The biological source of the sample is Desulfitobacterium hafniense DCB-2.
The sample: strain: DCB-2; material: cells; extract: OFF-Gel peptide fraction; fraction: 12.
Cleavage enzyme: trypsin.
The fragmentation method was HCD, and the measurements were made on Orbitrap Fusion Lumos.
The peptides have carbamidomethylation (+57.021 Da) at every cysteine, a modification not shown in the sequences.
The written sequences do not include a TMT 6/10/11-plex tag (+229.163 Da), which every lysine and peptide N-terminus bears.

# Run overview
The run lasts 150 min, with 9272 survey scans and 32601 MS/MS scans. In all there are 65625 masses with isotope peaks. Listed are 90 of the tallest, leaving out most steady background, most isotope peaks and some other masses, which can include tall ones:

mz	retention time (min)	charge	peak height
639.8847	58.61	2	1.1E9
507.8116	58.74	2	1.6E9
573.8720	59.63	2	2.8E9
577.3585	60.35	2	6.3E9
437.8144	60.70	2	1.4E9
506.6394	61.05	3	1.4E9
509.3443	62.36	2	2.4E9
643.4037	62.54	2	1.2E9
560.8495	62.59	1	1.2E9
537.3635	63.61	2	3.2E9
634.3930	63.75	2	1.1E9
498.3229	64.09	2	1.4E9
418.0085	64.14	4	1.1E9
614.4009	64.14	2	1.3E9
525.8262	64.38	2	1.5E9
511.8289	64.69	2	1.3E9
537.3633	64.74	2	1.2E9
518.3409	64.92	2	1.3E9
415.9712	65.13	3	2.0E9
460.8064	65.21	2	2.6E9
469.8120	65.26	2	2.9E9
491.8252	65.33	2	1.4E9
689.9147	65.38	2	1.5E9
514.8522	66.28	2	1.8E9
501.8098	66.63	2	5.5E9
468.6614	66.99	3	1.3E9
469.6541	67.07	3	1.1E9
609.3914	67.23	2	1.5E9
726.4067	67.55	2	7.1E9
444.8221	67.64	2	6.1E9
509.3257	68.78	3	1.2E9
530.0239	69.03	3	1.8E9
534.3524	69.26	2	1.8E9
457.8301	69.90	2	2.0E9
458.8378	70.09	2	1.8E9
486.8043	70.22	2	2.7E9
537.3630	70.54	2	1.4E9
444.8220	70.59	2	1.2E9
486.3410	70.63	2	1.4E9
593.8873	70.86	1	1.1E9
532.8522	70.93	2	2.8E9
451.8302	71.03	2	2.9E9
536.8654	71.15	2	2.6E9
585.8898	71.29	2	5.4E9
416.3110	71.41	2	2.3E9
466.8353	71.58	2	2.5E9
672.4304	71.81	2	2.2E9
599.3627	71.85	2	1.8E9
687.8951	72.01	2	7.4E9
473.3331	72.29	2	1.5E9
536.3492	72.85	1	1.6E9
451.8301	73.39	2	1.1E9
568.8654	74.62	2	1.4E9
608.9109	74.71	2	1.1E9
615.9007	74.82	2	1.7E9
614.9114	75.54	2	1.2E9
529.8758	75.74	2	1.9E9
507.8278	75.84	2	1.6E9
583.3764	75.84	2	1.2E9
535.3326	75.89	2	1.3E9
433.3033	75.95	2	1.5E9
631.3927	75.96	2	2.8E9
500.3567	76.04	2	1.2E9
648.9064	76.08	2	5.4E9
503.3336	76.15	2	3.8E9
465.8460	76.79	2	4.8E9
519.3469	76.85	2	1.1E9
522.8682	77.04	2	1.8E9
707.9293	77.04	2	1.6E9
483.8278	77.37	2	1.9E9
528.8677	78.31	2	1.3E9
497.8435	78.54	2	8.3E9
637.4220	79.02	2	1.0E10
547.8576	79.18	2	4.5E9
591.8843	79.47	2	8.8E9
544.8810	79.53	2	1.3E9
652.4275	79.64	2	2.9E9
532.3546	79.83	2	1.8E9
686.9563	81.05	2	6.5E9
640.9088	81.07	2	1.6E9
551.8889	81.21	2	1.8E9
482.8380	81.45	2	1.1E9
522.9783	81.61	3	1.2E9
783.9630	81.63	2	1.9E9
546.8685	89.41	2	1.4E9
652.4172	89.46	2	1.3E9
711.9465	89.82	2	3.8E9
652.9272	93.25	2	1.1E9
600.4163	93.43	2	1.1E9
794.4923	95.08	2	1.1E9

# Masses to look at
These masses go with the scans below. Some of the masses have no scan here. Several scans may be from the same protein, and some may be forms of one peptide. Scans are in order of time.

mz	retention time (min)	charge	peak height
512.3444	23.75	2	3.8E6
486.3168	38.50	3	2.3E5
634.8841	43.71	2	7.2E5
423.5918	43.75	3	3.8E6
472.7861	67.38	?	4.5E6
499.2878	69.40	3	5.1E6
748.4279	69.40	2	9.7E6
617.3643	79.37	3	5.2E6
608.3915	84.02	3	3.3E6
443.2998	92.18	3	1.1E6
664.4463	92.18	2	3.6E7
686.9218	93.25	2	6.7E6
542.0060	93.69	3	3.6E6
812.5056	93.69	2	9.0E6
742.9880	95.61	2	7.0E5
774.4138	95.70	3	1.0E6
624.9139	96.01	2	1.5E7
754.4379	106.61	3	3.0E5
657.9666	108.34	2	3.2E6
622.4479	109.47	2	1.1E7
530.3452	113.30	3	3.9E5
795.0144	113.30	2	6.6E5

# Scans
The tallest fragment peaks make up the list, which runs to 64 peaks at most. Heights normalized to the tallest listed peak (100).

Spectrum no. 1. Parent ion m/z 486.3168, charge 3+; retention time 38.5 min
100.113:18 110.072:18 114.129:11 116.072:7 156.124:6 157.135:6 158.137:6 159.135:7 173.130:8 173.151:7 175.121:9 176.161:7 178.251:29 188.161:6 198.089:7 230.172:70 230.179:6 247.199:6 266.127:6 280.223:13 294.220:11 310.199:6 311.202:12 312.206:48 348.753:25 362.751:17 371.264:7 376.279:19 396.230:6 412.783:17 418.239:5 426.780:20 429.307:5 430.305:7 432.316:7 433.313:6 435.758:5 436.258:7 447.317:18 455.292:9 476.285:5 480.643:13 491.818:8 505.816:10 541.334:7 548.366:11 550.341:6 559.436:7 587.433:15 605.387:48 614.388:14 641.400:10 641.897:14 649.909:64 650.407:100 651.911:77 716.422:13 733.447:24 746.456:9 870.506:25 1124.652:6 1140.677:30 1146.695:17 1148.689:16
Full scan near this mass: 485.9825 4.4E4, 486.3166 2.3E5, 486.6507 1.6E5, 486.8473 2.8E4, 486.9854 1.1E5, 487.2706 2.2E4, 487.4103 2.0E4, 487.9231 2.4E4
Labelled peaks: {"immonium H": 110.072, "cleaved tag": 230.172, "b1++": 294.220, "b2++": 362.751, "y1+": 376.279, "b3++": 426.780, "y2-H2O+": 429.307, "y6++": 435.758, "y2+": 447.317, "b4++": 455.292, "precursor-NH3+++": 480.643, "b5++": 505.816, "b6++": 541.334, "y3+": 548.366, "a1+": 559.436, "b1+": 587.433, "y4+": 605.387, "y5-NH3+": 716.422, "y5+": 733.447, "y6+": 870.506}
Rank 1: KHQGTAK, 0.99

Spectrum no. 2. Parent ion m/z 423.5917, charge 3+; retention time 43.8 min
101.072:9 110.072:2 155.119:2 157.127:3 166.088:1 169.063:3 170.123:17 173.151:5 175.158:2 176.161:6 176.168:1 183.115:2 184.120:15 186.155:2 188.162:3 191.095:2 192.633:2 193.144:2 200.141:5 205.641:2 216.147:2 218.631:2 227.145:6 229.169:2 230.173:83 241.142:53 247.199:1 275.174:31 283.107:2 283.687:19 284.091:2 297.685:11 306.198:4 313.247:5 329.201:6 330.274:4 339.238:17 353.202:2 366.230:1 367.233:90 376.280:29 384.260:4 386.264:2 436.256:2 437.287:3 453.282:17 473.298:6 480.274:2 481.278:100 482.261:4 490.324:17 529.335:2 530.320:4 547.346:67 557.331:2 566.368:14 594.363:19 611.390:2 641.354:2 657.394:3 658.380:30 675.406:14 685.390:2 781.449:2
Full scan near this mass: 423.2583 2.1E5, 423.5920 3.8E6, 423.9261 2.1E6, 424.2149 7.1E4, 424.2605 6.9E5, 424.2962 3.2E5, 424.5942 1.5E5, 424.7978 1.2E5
Labelled peaks: {"immonium Q": 101.072, "immonium H": 110.072, "b1++": 184.120, "cleaved tag": 230.173, "b2++": 241.142, "b3++": 297.685, "a1+": 339.238, "b4-NH3++": 353.202, "b1+": 367.233, "y1+": 376.280, "a2+": 453.282, "y2-NH3+": 473.298, "b2+": 481.278, "y2+": 490.324, "y3-H2O+": 529.335, "y3-NH3+": 530.320, "y3+": 547.346, "a3+": 566.368, "b3+": 594.363, "y4-H2O+": 657.394, "y4-NH3+": 658.380, "y4+": 675.406}
Rank 1: HNLQGNK, 0.99

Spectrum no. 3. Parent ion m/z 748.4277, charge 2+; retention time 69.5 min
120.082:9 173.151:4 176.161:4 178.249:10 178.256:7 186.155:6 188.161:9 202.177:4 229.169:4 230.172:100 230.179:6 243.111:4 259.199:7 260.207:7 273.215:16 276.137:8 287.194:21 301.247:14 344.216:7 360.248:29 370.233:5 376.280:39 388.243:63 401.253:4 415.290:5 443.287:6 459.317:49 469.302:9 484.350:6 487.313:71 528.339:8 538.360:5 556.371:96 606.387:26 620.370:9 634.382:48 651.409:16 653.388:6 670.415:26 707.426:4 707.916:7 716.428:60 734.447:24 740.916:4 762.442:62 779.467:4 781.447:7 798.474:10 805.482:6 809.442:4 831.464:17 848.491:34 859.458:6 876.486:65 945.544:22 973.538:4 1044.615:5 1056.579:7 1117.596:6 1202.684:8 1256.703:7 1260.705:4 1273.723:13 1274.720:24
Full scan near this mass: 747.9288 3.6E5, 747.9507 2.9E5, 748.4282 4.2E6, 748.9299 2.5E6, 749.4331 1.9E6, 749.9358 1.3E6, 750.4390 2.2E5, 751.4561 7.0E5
Labelled peaks: {"immonium F": 120.082, "cleaved tag": 230.172, "internal QN": 243.111, "a1+": 259.199, "internal FQ": 276.137, "b1+": 287.194, "a2+": 360.248, "b2-H2O+": 370.233, "y1+": 376.280, "b2+": 388.243, "a3+": 459.317, "b3-H2O+": 469.302, "b3+": 487.313, "y3-CH4SO+": 556.371, "a4+": 606.387, "y3+": 620.370, "b4+": 634.382, "y4-CH4SO+": 670.415, "precursor-CH4SO++": 716.428, "a5+": 734.447, "b5+": 762.442, "y5-CH4SO+": 798.474, "a6+": 848.491, "b6-NH3+": 859.458, "b6+": 876.486, "a7+": 945.544, "b7+": 973.538, "y7-CH4SO+": 1044.615, "b8-CH4SO+": 1056.579}
Rank 1: GTVFQNPM(ox)K, 0.99

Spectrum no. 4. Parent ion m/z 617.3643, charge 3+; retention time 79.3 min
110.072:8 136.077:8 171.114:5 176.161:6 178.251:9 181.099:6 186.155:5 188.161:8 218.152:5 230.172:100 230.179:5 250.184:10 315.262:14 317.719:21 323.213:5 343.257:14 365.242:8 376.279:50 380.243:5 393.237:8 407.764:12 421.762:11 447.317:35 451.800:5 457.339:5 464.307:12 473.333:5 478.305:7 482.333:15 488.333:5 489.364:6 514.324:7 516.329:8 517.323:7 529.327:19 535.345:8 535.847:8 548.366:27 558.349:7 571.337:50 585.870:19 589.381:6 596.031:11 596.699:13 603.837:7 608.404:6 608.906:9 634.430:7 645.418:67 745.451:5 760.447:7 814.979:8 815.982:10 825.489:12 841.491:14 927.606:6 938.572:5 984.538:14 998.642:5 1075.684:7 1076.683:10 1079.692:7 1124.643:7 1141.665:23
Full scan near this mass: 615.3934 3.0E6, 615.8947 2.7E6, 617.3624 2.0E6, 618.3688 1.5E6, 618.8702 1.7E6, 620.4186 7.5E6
Labelled peaks: {"immonium Y": 136.077, "cleaved tag": 230.172, "b2++": 250.184, "a1+": 315.262, "y4++": 323.213, "b1+": 343.257, "y1+": 376.279, "b4++": 380.243, "y2+": 447.317, "b2-NH3+": 482.333, "y3+": 548.366, "precursor-CH4SO+++": 596.031, "a3+": 634.430, "y4+": 645.418, "y5+": 760.447, "b8-CH4SO+": 1141.665}
Rank 1: IRYPM(ox)LADPTAK, 0.99

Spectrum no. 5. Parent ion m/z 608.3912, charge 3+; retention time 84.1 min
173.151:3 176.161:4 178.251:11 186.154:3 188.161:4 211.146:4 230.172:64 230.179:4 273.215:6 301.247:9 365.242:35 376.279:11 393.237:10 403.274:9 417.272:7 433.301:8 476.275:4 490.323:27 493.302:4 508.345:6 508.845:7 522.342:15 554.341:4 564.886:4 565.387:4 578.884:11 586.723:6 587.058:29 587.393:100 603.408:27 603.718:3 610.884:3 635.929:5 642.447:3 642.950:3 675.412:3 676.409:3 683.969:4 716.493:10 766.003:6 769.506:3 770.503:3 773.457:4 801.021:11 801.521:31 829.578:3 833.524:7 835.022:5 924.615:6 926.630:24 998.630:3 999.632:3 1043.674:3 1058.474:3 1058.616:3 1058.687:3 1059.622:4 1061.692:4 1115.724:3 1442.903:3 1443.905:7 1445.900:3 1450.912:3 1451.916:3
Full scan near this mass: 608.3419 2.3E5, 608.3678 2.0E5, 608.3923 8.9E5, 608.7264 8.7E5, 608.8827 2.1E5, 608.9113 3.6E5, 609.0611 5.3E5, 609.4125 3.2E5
Labelled peaks: {"cleaved tag": 230.172, "a1+": 365.242, "y1+": 376.279, "b1+": 393.237, "y2+": 433.301, "b2-CH4SO+": 476.275, "y3+": 490.323, "b5++": 554.341, "precursor-CH4SO+++": 587.058, "y4+": 603.408, "b6++": 610.884, "y8++": 642.447, "y8++ 13C": 642.950, "y5+": 716.493, "y6+": 829.578, "y7+": 926.630, "b5-CH4SO+": 1043.674}
Rank 1: YM(ox)KPLILGGK, 0.99

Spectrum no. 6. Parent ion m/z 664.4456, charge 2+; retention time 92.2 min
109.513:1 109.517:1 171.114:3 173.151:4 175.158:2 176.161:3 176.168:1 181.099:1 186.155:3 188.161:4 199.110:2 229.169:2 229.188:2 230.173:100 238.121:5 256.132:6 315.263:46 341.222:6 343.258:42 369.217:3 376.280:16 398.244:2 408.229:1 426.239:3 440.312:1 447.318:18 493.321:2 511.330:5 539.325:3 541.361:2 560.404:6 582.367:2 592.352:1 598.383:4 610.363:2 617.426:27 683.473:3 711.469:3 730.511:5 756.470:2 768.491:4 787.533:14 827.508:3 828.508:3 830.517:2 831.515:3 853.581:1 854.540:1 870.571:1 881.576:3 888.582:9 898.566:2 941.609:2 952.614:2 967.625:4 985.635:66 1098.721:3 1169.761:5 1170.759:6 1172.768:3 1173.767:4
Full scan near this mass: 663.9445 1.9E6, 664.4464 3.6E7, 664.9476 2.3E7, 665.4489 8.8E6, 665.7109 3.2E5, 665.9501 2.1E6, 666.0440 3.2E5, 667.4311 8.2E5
Labelled peaks: {"internal GI": 171.114, "internal PT-H2O": 181.099, "internal PT": 199.110, "cleaved tag": 230.173, "internal PTG-H2O": 238.121, "internal PTG": 256.132, "a1+": 315.263, "internal GIGL": 341.222, "b1+": 343.258, "internal PTGI": 369.217, "y1+": 376.280, "internal PTGIG": 426.239, "b2+": 440.312, "y2+": 447.318, "y8++": 493.321, "internal PTGIGL": 539.325, "b3+": 541.361, "y3+": 560.404, "b4+": 598.383, "y4+": 617.426, "a5+": 683.473, "b5+": 711.469, "y5+": 730.511, "b6+": 768.491, "y6+": 787.533, "a7+": 853.581, "y7-H2O+": 870.571, "b7+": 881.576, "y7+": 888.582, "b8+": 952.614, "y8-H2O+": 967.625, "y8+": 985.635}
Rank 1: IPTGIGLAK, 0.99

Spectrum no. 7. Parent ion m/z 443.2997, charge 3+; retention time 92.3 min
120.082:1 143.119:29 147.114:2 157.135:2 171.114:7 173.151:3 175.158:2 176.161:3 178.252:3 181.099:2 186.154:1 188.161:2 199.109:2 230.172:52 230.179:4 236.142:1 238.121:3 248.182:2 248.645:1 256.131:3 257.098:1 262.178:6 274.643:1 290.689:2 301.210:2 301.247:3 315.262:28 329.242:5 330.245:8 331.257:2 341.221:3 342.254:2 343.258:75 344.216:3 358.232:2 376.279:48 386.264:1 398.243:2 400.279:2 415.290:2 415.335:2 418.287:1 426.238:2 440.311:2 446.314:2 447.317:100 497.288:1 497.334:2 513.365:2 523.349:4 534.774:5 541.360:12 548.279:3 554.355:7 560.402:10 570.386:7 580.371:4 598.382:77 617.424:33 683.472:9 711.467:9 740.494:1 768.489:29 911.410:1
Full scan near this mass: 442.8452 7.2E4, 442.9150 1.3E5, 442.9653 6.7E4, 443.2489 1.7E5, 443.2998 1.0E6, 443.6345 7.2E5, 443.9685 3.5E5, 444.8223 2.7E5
Same neutral mass as scan 6, at another charge and at about the same time. Recurring here: that scan's b3+, b4+, b5+, b6+, y1+, y2+, y3+ and y4+.
Labelled peaks: {"internal GI-CO": 143.119, "internal GI": 171.114, "internal PT-H2O": 181.099, "internal PT": 199.109, "cleaved tag": 230.172, "internal PTG-H2O": 238.121, "internal PTG": 256.131, "a1+": 315.262, "internal GIGL": 341.221, "b1+": 343.258, "y1+": 376.279, "internal PTGIG": 426.238, "b2+": 440.311, "y2+": 447.317, "a3+": 513.365, "b3-H2O+": 523.349, "b3+": 541.360, "y3+": 560.402, "a4+": 570.386, "b4-H2O+": 580.371, "b4+": 598.382, "y4+": 617.424, "a5+": 683.472, "b5+": 711.467, "a6+": 740.494, "b6+": 768.489}
Rank 1: IPTGIGLAK, 0.99

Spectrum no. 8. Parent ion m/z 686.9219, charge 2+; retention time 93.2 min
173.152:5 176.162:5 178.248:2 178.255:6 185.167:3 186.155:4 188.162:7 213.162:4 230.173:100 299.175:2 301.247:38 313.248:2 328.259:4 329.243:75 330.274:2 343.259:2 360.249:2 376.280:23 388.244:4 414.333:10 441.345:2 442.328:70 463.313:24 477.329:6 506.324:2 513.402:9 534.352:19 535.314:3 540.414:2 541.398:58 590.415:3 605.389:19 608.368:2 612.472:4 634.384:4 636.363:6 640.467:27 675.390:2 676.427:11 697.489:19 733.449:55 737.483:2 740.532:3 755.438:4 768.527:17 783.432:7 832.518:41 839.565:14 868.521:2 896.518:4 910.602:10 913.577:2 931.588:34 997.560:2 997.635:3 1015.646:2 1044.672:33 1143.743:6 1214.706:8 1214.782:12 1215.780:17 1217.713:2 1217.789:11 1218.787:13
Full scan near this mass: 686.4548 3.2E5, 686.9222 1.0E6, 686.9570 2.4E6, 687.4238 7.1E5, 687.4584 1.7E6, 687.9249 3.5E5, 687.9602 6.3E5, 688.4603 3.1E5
Labelled peaks: none made
Rank 1: no reliable match

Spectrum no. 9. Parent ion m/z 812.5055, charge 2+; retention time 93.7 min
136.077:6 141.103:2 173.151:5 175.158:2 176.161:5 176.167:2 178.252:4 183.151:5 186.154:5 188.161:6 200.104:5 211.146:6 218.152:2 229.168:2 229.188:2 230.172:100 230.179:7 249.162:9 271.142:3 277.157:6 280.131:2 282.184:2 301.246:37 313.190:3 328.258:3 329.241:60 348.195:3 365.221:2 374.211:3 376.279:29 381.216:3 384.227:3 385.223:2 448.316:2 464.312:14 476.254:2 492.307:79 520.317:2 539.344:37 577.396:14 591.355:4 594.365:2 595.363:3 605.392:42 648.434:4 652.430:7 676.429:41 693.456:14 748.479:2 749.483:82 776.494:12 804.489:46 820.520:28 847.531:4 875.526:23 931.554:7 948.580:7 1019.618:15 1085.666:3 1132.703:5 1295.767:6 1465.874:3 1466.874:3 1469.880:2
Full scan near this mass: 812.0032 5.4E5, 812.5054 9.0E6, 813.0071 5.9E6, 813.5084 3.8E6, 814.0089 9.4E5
Labelled peaks: {"immonium Y": 136.077, "internal PL-CO": 183.151, "internal AQ": 200.104, "internal PL": 211.146, "cleaved tag": 230.172, "internal YI-CO": 249.162, "internal AQA": 271.142, "internal YI": 277.157, "internal APL": 282.184, "a1+": 301.246, "internal IAQ": 313.190, "b1+": 329.241, "internal YIA": 348.195, "internal PLY": 374.211, "y1+": 376.279, "internal IAQA": 384.227, "a2+": 464.312, "internal YIAQ": 476.254, "b2+": 492.307, "y2+": 539.344, "a3+": 577.396, "b3+": 605.392, "a4+": 648.434, "y3+": 652.430, "b4+": 676.429, "y4+": 749.483, "a5+": 776.494, "b5+": 804.489, "y5+": 820.520, "a6+": 847.531, "b6+": 875.526, "y6-NH3+": 931.554, "y6+": 948.580, "y7+": 1019.618, "b8+": 1085.666, "y8+": 1132.703, "y9+": 1295.767}
Rank 1: VYIAQAPLYK, 0.99

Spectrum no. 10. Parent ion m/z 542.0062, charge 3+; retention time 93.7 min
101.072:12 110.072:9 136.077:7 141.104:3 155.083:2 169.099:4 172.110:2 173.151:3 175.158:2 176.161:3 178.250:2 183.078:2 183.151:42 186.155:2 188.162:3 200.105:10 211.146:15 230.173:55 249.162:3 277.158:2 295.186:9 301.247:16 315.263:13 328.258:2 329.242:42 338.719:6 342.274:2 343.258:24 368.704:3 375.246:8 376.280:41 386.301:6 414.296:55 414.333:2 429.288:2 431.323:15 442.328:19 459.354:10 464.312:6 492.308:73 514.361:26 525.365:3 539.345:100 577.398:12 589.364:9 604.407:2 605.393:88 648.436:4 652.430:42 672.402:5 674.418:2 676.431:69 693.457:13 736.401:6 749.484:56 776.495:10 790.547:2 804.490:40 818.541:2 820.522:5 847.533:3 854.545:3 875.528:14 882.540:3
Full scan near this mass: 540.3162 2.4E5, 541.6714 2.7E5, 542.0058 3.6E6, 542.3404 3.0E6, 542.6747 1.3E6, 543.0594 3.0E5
Same neutral mass as scan 9, in a different charge state and at about the same time. The peaks in common include scan 9's b4+, b5+, b6+, y1+, y2+, y3+, y4+ and y5+.
Labelled peaks: {"immonium Q": 101.072, "immonium Y": 136.077, "internal AP-CO": 141.104, "internal AP": 169.099, "internal AQ-CO": 172.110, "internal PL-CO": 183.151, "internal AQ": 200.105, "internal PL": 211.146, "cleaved tag": 230.173, "internal YI-CO": 249.162, "internal YI": 277.158, "a1+": 301.247, "b1+": 329.242, "y4++": 375.246, "y1+": 376.280, "a2+": 464.312, "b2+": 492.308, "y2+": 539.345, "a3+": 577.398, "b3+": 605.393, "a4+": 648.436, "y3+": 652.430, "b4+": 676.431, "y4+": 749.484, "a5+": 776.495, "b5+": 804.490, "y5+": 820.522, "a6+": 847.533, "b6+": 875.528}
Rank 1: VYIAQAPLYK, 0.99

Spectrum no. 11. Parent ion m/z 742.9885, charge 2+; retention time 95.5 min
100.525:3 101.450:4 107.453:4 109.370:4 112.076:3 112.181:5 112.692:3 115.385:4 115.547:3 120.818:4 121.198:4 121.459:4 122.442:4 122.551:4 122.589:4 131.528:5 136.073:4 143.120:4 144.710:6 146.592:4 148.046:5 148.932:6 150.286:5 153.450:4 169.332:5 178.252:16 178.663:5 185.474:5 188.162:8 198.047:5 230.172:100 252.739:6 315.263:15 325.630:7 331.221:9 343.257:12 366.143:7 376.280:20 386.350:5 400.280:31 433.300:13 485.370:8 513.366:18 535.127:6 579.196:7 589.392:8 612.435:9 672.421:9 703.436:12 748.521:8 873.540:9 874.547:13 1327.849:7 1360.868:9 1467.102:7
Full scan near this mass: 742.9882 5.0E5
Labelled peaks: {"cleaved tag": 230.172, "a1+": 315.263, "b1+": 343.257, "y1+": 376.280, "b2+": 400.280, "y2+": 433.300, "a3+": 485.370, "b3+": 513.366, "y4+": 589.392, "b4+": 612.435, "y5+": 703.436, "y7+": 873.540}
Rank 1: IGIVGINGVGK, 0.99

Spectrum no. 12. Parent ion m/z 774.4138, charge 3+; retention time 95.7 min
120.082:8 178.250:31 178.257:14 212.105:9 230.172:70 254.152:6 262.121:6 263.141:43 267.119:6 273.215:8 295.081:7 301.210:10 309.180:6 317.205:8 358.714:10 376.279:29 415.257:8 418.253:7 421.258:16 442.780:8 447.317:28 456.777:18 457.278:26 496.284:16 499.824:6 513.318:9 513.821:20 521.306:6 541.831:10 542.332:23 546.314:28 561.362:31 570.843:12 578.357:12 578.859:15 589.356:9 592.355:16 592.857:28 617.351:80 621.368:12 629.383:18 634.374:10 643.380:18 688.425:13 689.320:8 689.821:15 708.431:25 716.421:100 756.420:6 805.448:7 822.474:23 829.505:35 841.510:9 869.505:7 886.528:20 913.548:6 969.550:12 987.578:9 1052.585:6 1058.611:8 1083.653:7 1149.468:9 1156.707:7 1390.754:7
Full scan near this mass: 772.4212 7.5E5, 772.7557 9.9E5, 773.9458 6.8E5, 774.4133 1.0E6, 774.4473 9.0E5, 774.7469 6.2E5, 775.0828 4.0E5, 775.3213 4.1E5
Labelled peaks: {"immonium F": 120.082, "cleaved tag": 230.172, "internal FN": 262.121, "internal M(ox)M(ox)": 295.081, "b1+": 317.205, "y1+": 376.279, "b2+": 418.253, "y2+": 447.317, "b3+": 546.314, "y3+": 561.362, "a4+": 589.356, "b4+": 617.351, "a5+": 688.425, "y4+": 708.431, "b5+": 716.421, "y5-NH3+": 805.448, "y5+": 822.474, "b6+": 829.505, "b7-NH3+": 869.505, "b7+": 886.528, "y6+": 969.550, "b8+": 987.578, "y7-CH4SO+": 1052.585, "b9+": 1058.611}
Rank 1: STQAVIGTAM(ox)M(ox)FNFNAK, 0.99

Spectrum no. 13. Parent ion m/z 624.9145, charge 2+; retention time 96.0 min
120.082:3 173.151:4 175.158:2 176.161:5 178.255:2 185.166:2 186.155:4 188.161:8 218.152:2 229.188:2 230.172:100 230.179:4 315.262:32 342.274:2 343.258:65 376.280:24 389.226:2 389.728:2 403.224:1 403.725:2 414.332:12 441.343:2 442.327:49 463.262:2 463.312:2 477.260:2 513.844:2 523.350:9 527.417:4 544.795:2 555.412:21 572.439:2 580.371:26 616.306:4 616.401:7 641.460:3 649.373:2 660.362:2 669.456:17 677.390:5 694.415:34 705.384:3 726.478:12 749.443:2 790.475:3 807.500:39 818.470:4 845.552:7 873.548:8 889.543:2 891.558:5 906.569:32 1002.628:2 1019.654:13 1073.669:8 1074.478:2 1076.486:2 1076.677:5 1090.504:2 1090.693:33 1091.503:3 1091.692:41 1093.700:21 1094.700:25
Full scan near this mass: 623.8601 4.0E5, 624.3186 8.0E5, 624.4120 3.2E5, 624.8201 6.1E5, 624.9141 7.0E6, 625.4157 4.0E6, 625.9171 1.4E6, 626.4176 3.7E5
Labelled peaks: {"immonium F": 120.082, "cleaved tag": 230.172, "a1+": 315.262, "b1+": 343.258, "y1+": 376.280, "a2+": 414.332, "b2+": 442.327, "y2+": 523.350, "a3+": 527.417, "b3+": 555.412, "y3+": 580.371, "precursor-NH3++": 616.401, "a4+": 641.460, "b4+": 669.456, "y4-NH3+": 677.390, "y4+": 694.415, "b5+": 726.478, "y5-NH3+": 790.475, "y5+": 807.500, "a6+": 845.552, "b6+": 873.548, "y6-NH3+": 889.543, "y6+": 906.569}
Rank 1: LVLNGFK, 0.99

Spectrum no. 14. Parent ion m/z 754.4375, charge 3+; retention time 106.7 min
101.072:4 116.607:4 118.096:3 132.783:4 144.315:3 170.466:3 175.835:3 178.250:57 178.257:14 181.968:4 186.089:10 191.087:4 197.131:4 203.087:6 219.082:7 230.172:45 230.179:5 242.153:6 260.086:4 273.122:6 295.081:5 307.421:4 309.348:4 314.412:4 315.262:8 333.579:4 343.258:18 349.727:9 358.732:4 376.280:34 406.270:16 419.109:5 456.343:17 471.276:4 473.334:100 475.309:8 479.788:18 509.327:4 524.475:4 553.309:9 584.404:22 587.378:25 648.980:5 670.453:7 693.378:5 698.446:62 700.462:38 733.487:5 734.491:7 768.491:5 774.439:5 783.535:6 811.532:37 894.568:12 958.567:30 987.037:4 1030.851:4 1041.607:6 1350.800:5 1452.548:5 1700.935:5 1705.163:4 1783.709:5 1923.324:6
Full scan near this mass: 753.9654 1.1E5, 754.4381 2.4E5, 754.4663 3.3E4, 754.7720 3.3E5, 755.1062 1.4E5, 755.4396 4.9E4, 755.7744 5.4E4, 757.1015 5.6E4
Labelled peaks: {"immonium Q": 101.072, "internal GQ": 186.089, "internal M(ox)A-CO": 191.087, "internal M(ox)A": 219.082, "cleaved tag": 230.172, "internal LQ": 242.153, "internal SGQ": 273.122, "internal M(ox)M(ox)": 295.081, "a1+": 315.262, "b1+": 343.258, "y1+": 376.280, "b2+": 456.343, "y2+": 473.334, "b3+": 584.404, "y3+": 587.378, "a4+": 670.453, "b4+": 698.446, "y4+": 700.462, "a5+": 783.535, "b5+": 811.532, "b6-CH4SO+": 894.568, "b6+": 958.567, "b7-CH4SO+": 1041.607}
Rank 1: ILQNLM(ox)M(ox)ASGQIINPK, 0.99

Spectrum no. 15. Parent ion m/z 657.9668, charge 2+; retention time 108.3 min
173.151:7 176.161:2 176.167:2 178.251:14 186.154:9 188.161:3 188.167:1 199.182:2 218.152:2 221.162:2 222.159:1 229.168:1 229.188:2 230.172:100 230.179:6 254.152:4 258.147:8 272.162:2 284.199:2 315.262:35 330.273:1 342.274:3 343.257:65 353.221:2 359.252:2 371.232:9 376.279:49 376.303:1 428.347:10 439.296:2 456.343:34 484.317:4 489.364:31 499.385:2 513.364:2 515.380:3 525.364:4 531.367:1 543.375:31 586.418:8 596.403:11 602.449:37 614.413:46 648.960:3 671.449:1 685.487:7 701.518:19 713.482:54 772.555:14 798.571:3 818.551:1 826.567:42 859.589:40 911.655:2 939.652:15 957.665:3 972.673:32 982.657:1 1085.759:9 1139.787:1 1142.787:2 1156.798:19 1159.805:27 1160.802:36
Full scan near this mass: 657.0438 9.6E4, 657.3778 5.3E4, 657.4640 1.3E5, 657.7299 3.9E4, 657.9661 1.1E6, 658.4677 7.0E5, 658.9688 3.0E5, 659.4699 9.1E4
Labelled peaks: {"cleaved tag": 230.172, "internal ISA-H2O": 254.152, "internal SAV": 258.147, "internal ISA": 272.162, "internal AVL": 284.199, "a1+": 315.262, "b1+": 343.257, "y1-NH3+": 359.252, "internal ISAV": 371.232, "y1+": 376.279, "a2+": 428.347, "b2+": 456.343, "y2+": 489.364, "a3+": 515.380, "b3-H2O+": 525.364, "b3+": 543.375, "a4+": 586.418, "b4-H2O+": 596.403, "y3+": 602.449, "b4+": 614.413, "precursor-H2O++": 648.960, "a5+": 685.487, "y4+": 701.518, "b5+": 713.482, "y5+": 772.555, "a6+": 798.571, "b6+": 826.567, "y6+": 859.589, "a7+": 911.655, "b7+": 939.652, "y7+": 972.673}
Rank 1: LISAVLIK, 0.99

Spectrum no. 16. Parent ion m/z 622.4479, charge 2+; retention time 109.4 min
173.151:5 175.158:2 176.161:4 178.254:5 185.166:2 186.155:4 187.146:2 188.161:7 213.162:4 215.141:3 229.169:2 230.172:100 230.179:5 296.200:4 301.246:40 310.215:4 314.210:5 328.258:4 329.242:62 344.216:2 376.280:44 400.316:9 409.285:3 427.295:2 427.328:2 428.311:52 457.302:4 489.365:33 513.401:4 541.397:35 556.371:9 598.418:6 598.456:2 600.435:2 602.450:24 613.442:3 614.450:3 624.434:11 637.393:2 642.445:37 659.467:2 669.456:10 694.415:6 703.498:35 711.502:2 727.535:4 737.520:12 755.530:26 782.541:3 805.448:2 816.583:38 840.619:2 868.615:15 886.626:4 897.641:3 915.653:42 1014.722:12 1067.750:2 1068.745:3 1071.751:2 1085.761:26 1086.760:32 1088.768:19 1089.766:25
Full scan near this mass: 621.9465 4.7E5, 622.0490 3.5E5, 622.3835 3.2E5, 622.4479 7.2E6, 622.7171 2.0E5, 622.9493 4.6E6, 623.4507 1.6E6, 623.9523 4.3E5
Labelled peaks: {"internal VL-CO": 185.166, "internal LT-CO": 187.146, "internal VL": 213.162, "internal LT": 215.141, "cleaved tag": 230.172, "internal VLT-H2O": 296.200, "a1+": 301.246, "internal VLT": 314.210, "b1+": 329.242, "y1+": 376.280, "a2+": 400.316, "internal VLTL": 427.295, "b2+": 428.311, "y2+": 489.365, "a3+": 513.401, "b3+": 541.397, "y3+": 602.450, "precursor-H2O++": 613.442, "a4+": 614.450, "b4-H2O+": 624.434, "b4+": 642.445, "y4+": 703.498, "a5+": 727.535, "b5-H2O+": 737.520, "b5+": 755.530, "y5+": 816.583, "a6+": 840.619, "b6+": 868.615, "y6-H2O+": 897.641, "y6+": 915.653}
Rank 1: VVLTLLK, 0.99

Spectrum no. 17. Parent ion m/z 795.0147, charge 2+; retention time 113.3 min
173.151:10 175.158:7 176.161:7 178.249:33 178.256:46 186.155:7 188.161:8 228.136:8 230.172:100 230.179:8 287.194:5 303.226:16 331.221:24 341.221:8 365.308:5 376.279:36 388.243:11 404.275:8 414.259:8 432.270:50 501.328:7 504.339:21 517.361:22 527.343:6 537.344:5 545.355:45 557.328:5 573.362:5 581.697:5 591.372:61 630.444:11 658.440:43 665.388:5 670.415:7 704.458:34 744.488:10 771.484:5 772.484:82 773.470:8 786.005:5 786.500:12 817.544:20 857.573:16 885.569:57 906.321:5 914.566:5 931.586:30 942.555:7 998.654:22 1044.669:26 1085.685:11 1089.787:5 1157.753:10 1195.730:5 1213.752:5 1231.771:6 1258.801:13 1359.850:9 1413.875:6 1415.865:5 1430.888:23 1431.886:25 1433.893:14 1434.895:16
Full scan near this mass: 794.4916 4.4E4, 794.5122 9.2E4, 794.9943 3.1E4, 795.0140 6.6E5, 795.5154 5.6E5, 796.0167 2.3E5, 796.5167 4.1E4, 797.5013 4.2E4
Labelled peaks: {"internal LN": 228.136, "cleaved tag": 230.172, "a1+": 303.226, "b1+": 331.221, "internal LLN": 341.221, "y1+": 376.279, "a2+": 404.275, "b2-H2O+": 414.259, "b2+": 432.270, "y2+": 504.339, "a3+": 517.361, "b3-H2O+": 527.343, "b3+": 545.355, "y3-H2O+": 573.362, "y3+": 591.372, "a4+": 630.444, "b4+": 658.440, "y4+": 704.458, "a5+": 744.488, "b5+": 772.484, "precursor-H2O++": 786.005, "precursor-NH3++": 786.500, "y5+": 817.544, "a6+": 857.573, "b6+": 885.569, "y6-NH3+": 914.566, "y6+": 931.586, "b7+": 998.654, "y7+": 1044.669, "b8+": 1085.685, "y8+": 1157.753, "b9-H2O+": 1195.730, "b9+": 1213.752, "y9+": 1258.801}
Rank 1: TTLLNLLSQK, 0.99

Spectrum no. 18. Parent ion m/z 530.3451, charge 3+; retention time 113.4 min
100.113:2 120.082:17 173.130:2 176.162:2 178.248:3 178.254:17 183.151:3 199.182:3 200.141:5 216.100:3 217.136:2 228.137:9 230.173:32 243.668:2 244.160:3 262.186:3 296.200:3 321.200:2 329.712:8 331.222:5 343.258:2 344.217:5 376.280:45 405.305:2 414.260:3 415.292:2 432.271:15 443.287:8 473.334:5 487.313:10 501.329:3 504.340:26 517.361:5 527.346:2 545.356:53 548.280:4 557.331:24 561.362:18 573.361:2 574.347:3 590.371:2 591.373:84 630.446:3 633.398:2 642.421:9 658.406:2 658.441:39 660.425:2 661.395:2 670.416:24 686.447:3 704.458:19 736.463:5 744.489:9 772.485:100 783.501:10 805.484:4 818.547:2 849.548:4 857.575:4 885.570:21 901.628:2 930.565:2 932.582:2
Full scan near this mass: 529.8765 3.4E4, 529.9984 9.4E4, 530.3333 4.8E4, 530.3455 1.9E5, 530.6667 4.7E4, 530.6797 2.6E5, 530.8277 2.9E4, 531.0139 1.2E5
Same neutral mass as scan 17, at another charge and at about the same time. Shared peaks include scan 17's b3+, b4+, b5+, b6+, y1+, y2+, y3+ and y4+.
Labelled peaks: {"internal LN-CO": 200.141, "internal SQ": 216.100, "internal LN": 228.137, "cleaved tag": 230.173, "y2-NH3++": 244.160, "b1+": 331.222, "y4-NH3++": 344.217, "y1+": 376.280, "b2-H2O+": 414.260, "b2+": 432.271, "y2-NH3+": 487.313, "y2+": 504.340, "a3+": 517.361, "b3-H2O+": 527.346, "b3+": 545.356, "y3-H2O+": 573.361, "y3-NH3+": 574.347, "y3+": 591.373, "a4+": 630.446, "b4+": 658.441, "y4-H2O+": 686.447, "y4+": 704.458, "a5+": 744.489, "b5+": 772.485, "a6+": 857.575, "b6+": 885.570}
Rank 1: TTLLNLLSQK, 0.99

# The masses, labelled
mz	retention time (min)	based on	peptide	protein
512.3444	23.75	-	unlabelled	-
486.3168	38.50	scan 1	KHQGTAK	rnc
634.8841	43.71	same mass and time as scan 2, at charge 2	HNLQGNK	rnc
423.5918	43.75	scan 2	HNLQGNK	rnc
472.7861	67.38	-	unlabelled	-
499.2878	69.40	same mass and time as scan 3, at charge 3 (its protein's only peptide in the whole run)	GTVFQNPM(ox)K	Prokaryotic membrane lipoprotein lipid attachment site profile (B8FR11) (rests on one peptide)
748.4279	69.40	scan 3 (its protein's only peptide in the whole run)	GTVFQNPM(ox)K	Prokaryotic membrane lipoprotein lipid attachment site profile (B8FR11) (rests on one peptide)
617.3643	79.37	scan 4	IRYPM(ox)LADPTAK	Alkyl hydroperoxide reductase C (B8FTZ4)
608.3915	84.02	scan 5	YM(ox)KPLILGGK	DNA topoisomerase (ATP-hydrolyzing) (B8FW90)
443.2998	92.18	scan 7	IPTGIGLAK	rnc
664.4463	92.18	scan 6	IPTGIGLAK	rnc
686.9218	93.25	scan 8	unlabelled	-
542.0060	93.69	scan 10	VYIAQAPLYK	DNA topoisomerase (ATP-hydrolyzing) (B8FW90)
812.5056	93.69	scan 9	VYIAQAPLYK	DNA topoisomerase (ATP-hydrolyzing) (B8FW90)
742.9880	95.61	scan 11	IGIVGINGVGK	ABC transporter related (B8FZS1)
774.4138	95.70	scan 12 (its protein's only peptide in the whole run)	STQAVIGTAM(ox)M(ox)FNFNAK	GCN5-related N-acetyltransferase (B8FS21) (rests on one peptide)
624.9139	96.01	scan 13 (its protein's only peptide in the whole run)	LVLNGFK	t-SNARE coiled-coil homology domain-containing protein (B8FRE1) (rests on one peptide)
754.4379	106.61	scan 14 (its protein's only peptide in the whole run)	ILQNLM(ox)M(ox)ASGQIINPK	ATPase (B8FY19) (rests on one peptide)
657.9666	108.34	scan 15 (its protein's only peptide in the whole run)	LISAVLIK	ABC3 transporter permease C-terminal domain-containing protein (B8FQ31) (rests on one peptide)
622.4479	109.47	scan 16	VVLTLLK	rnc
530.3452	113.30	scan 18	TTLLNLLSQK	ABC transporter related (B8FZS1)
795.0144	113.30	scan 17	TTLLNLLSQK	ABC transporter related (B8FZS1)

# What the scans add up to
- Scans 1, 2, 6, 7 and 16: 4 peptides of Ribonuclease 3 (rnc, B8FRR9). These scans cover residues 4-10, 14-20, 32-40 and 171-177 of its 262 residues.
- Scans 5, 9 and 10: 2 peptides of DNA topoisomerase (ATP-hydrolyzing) (Dhaf_2676, B8FW90). These scans cover residues 521-540 of its 638 residues.
- Scans 11, 17 and 18: 2 peptides of ABC transporter related (Dhaf_1085, B8FZS1). These scans cover residues 16-36 of its 534 residues.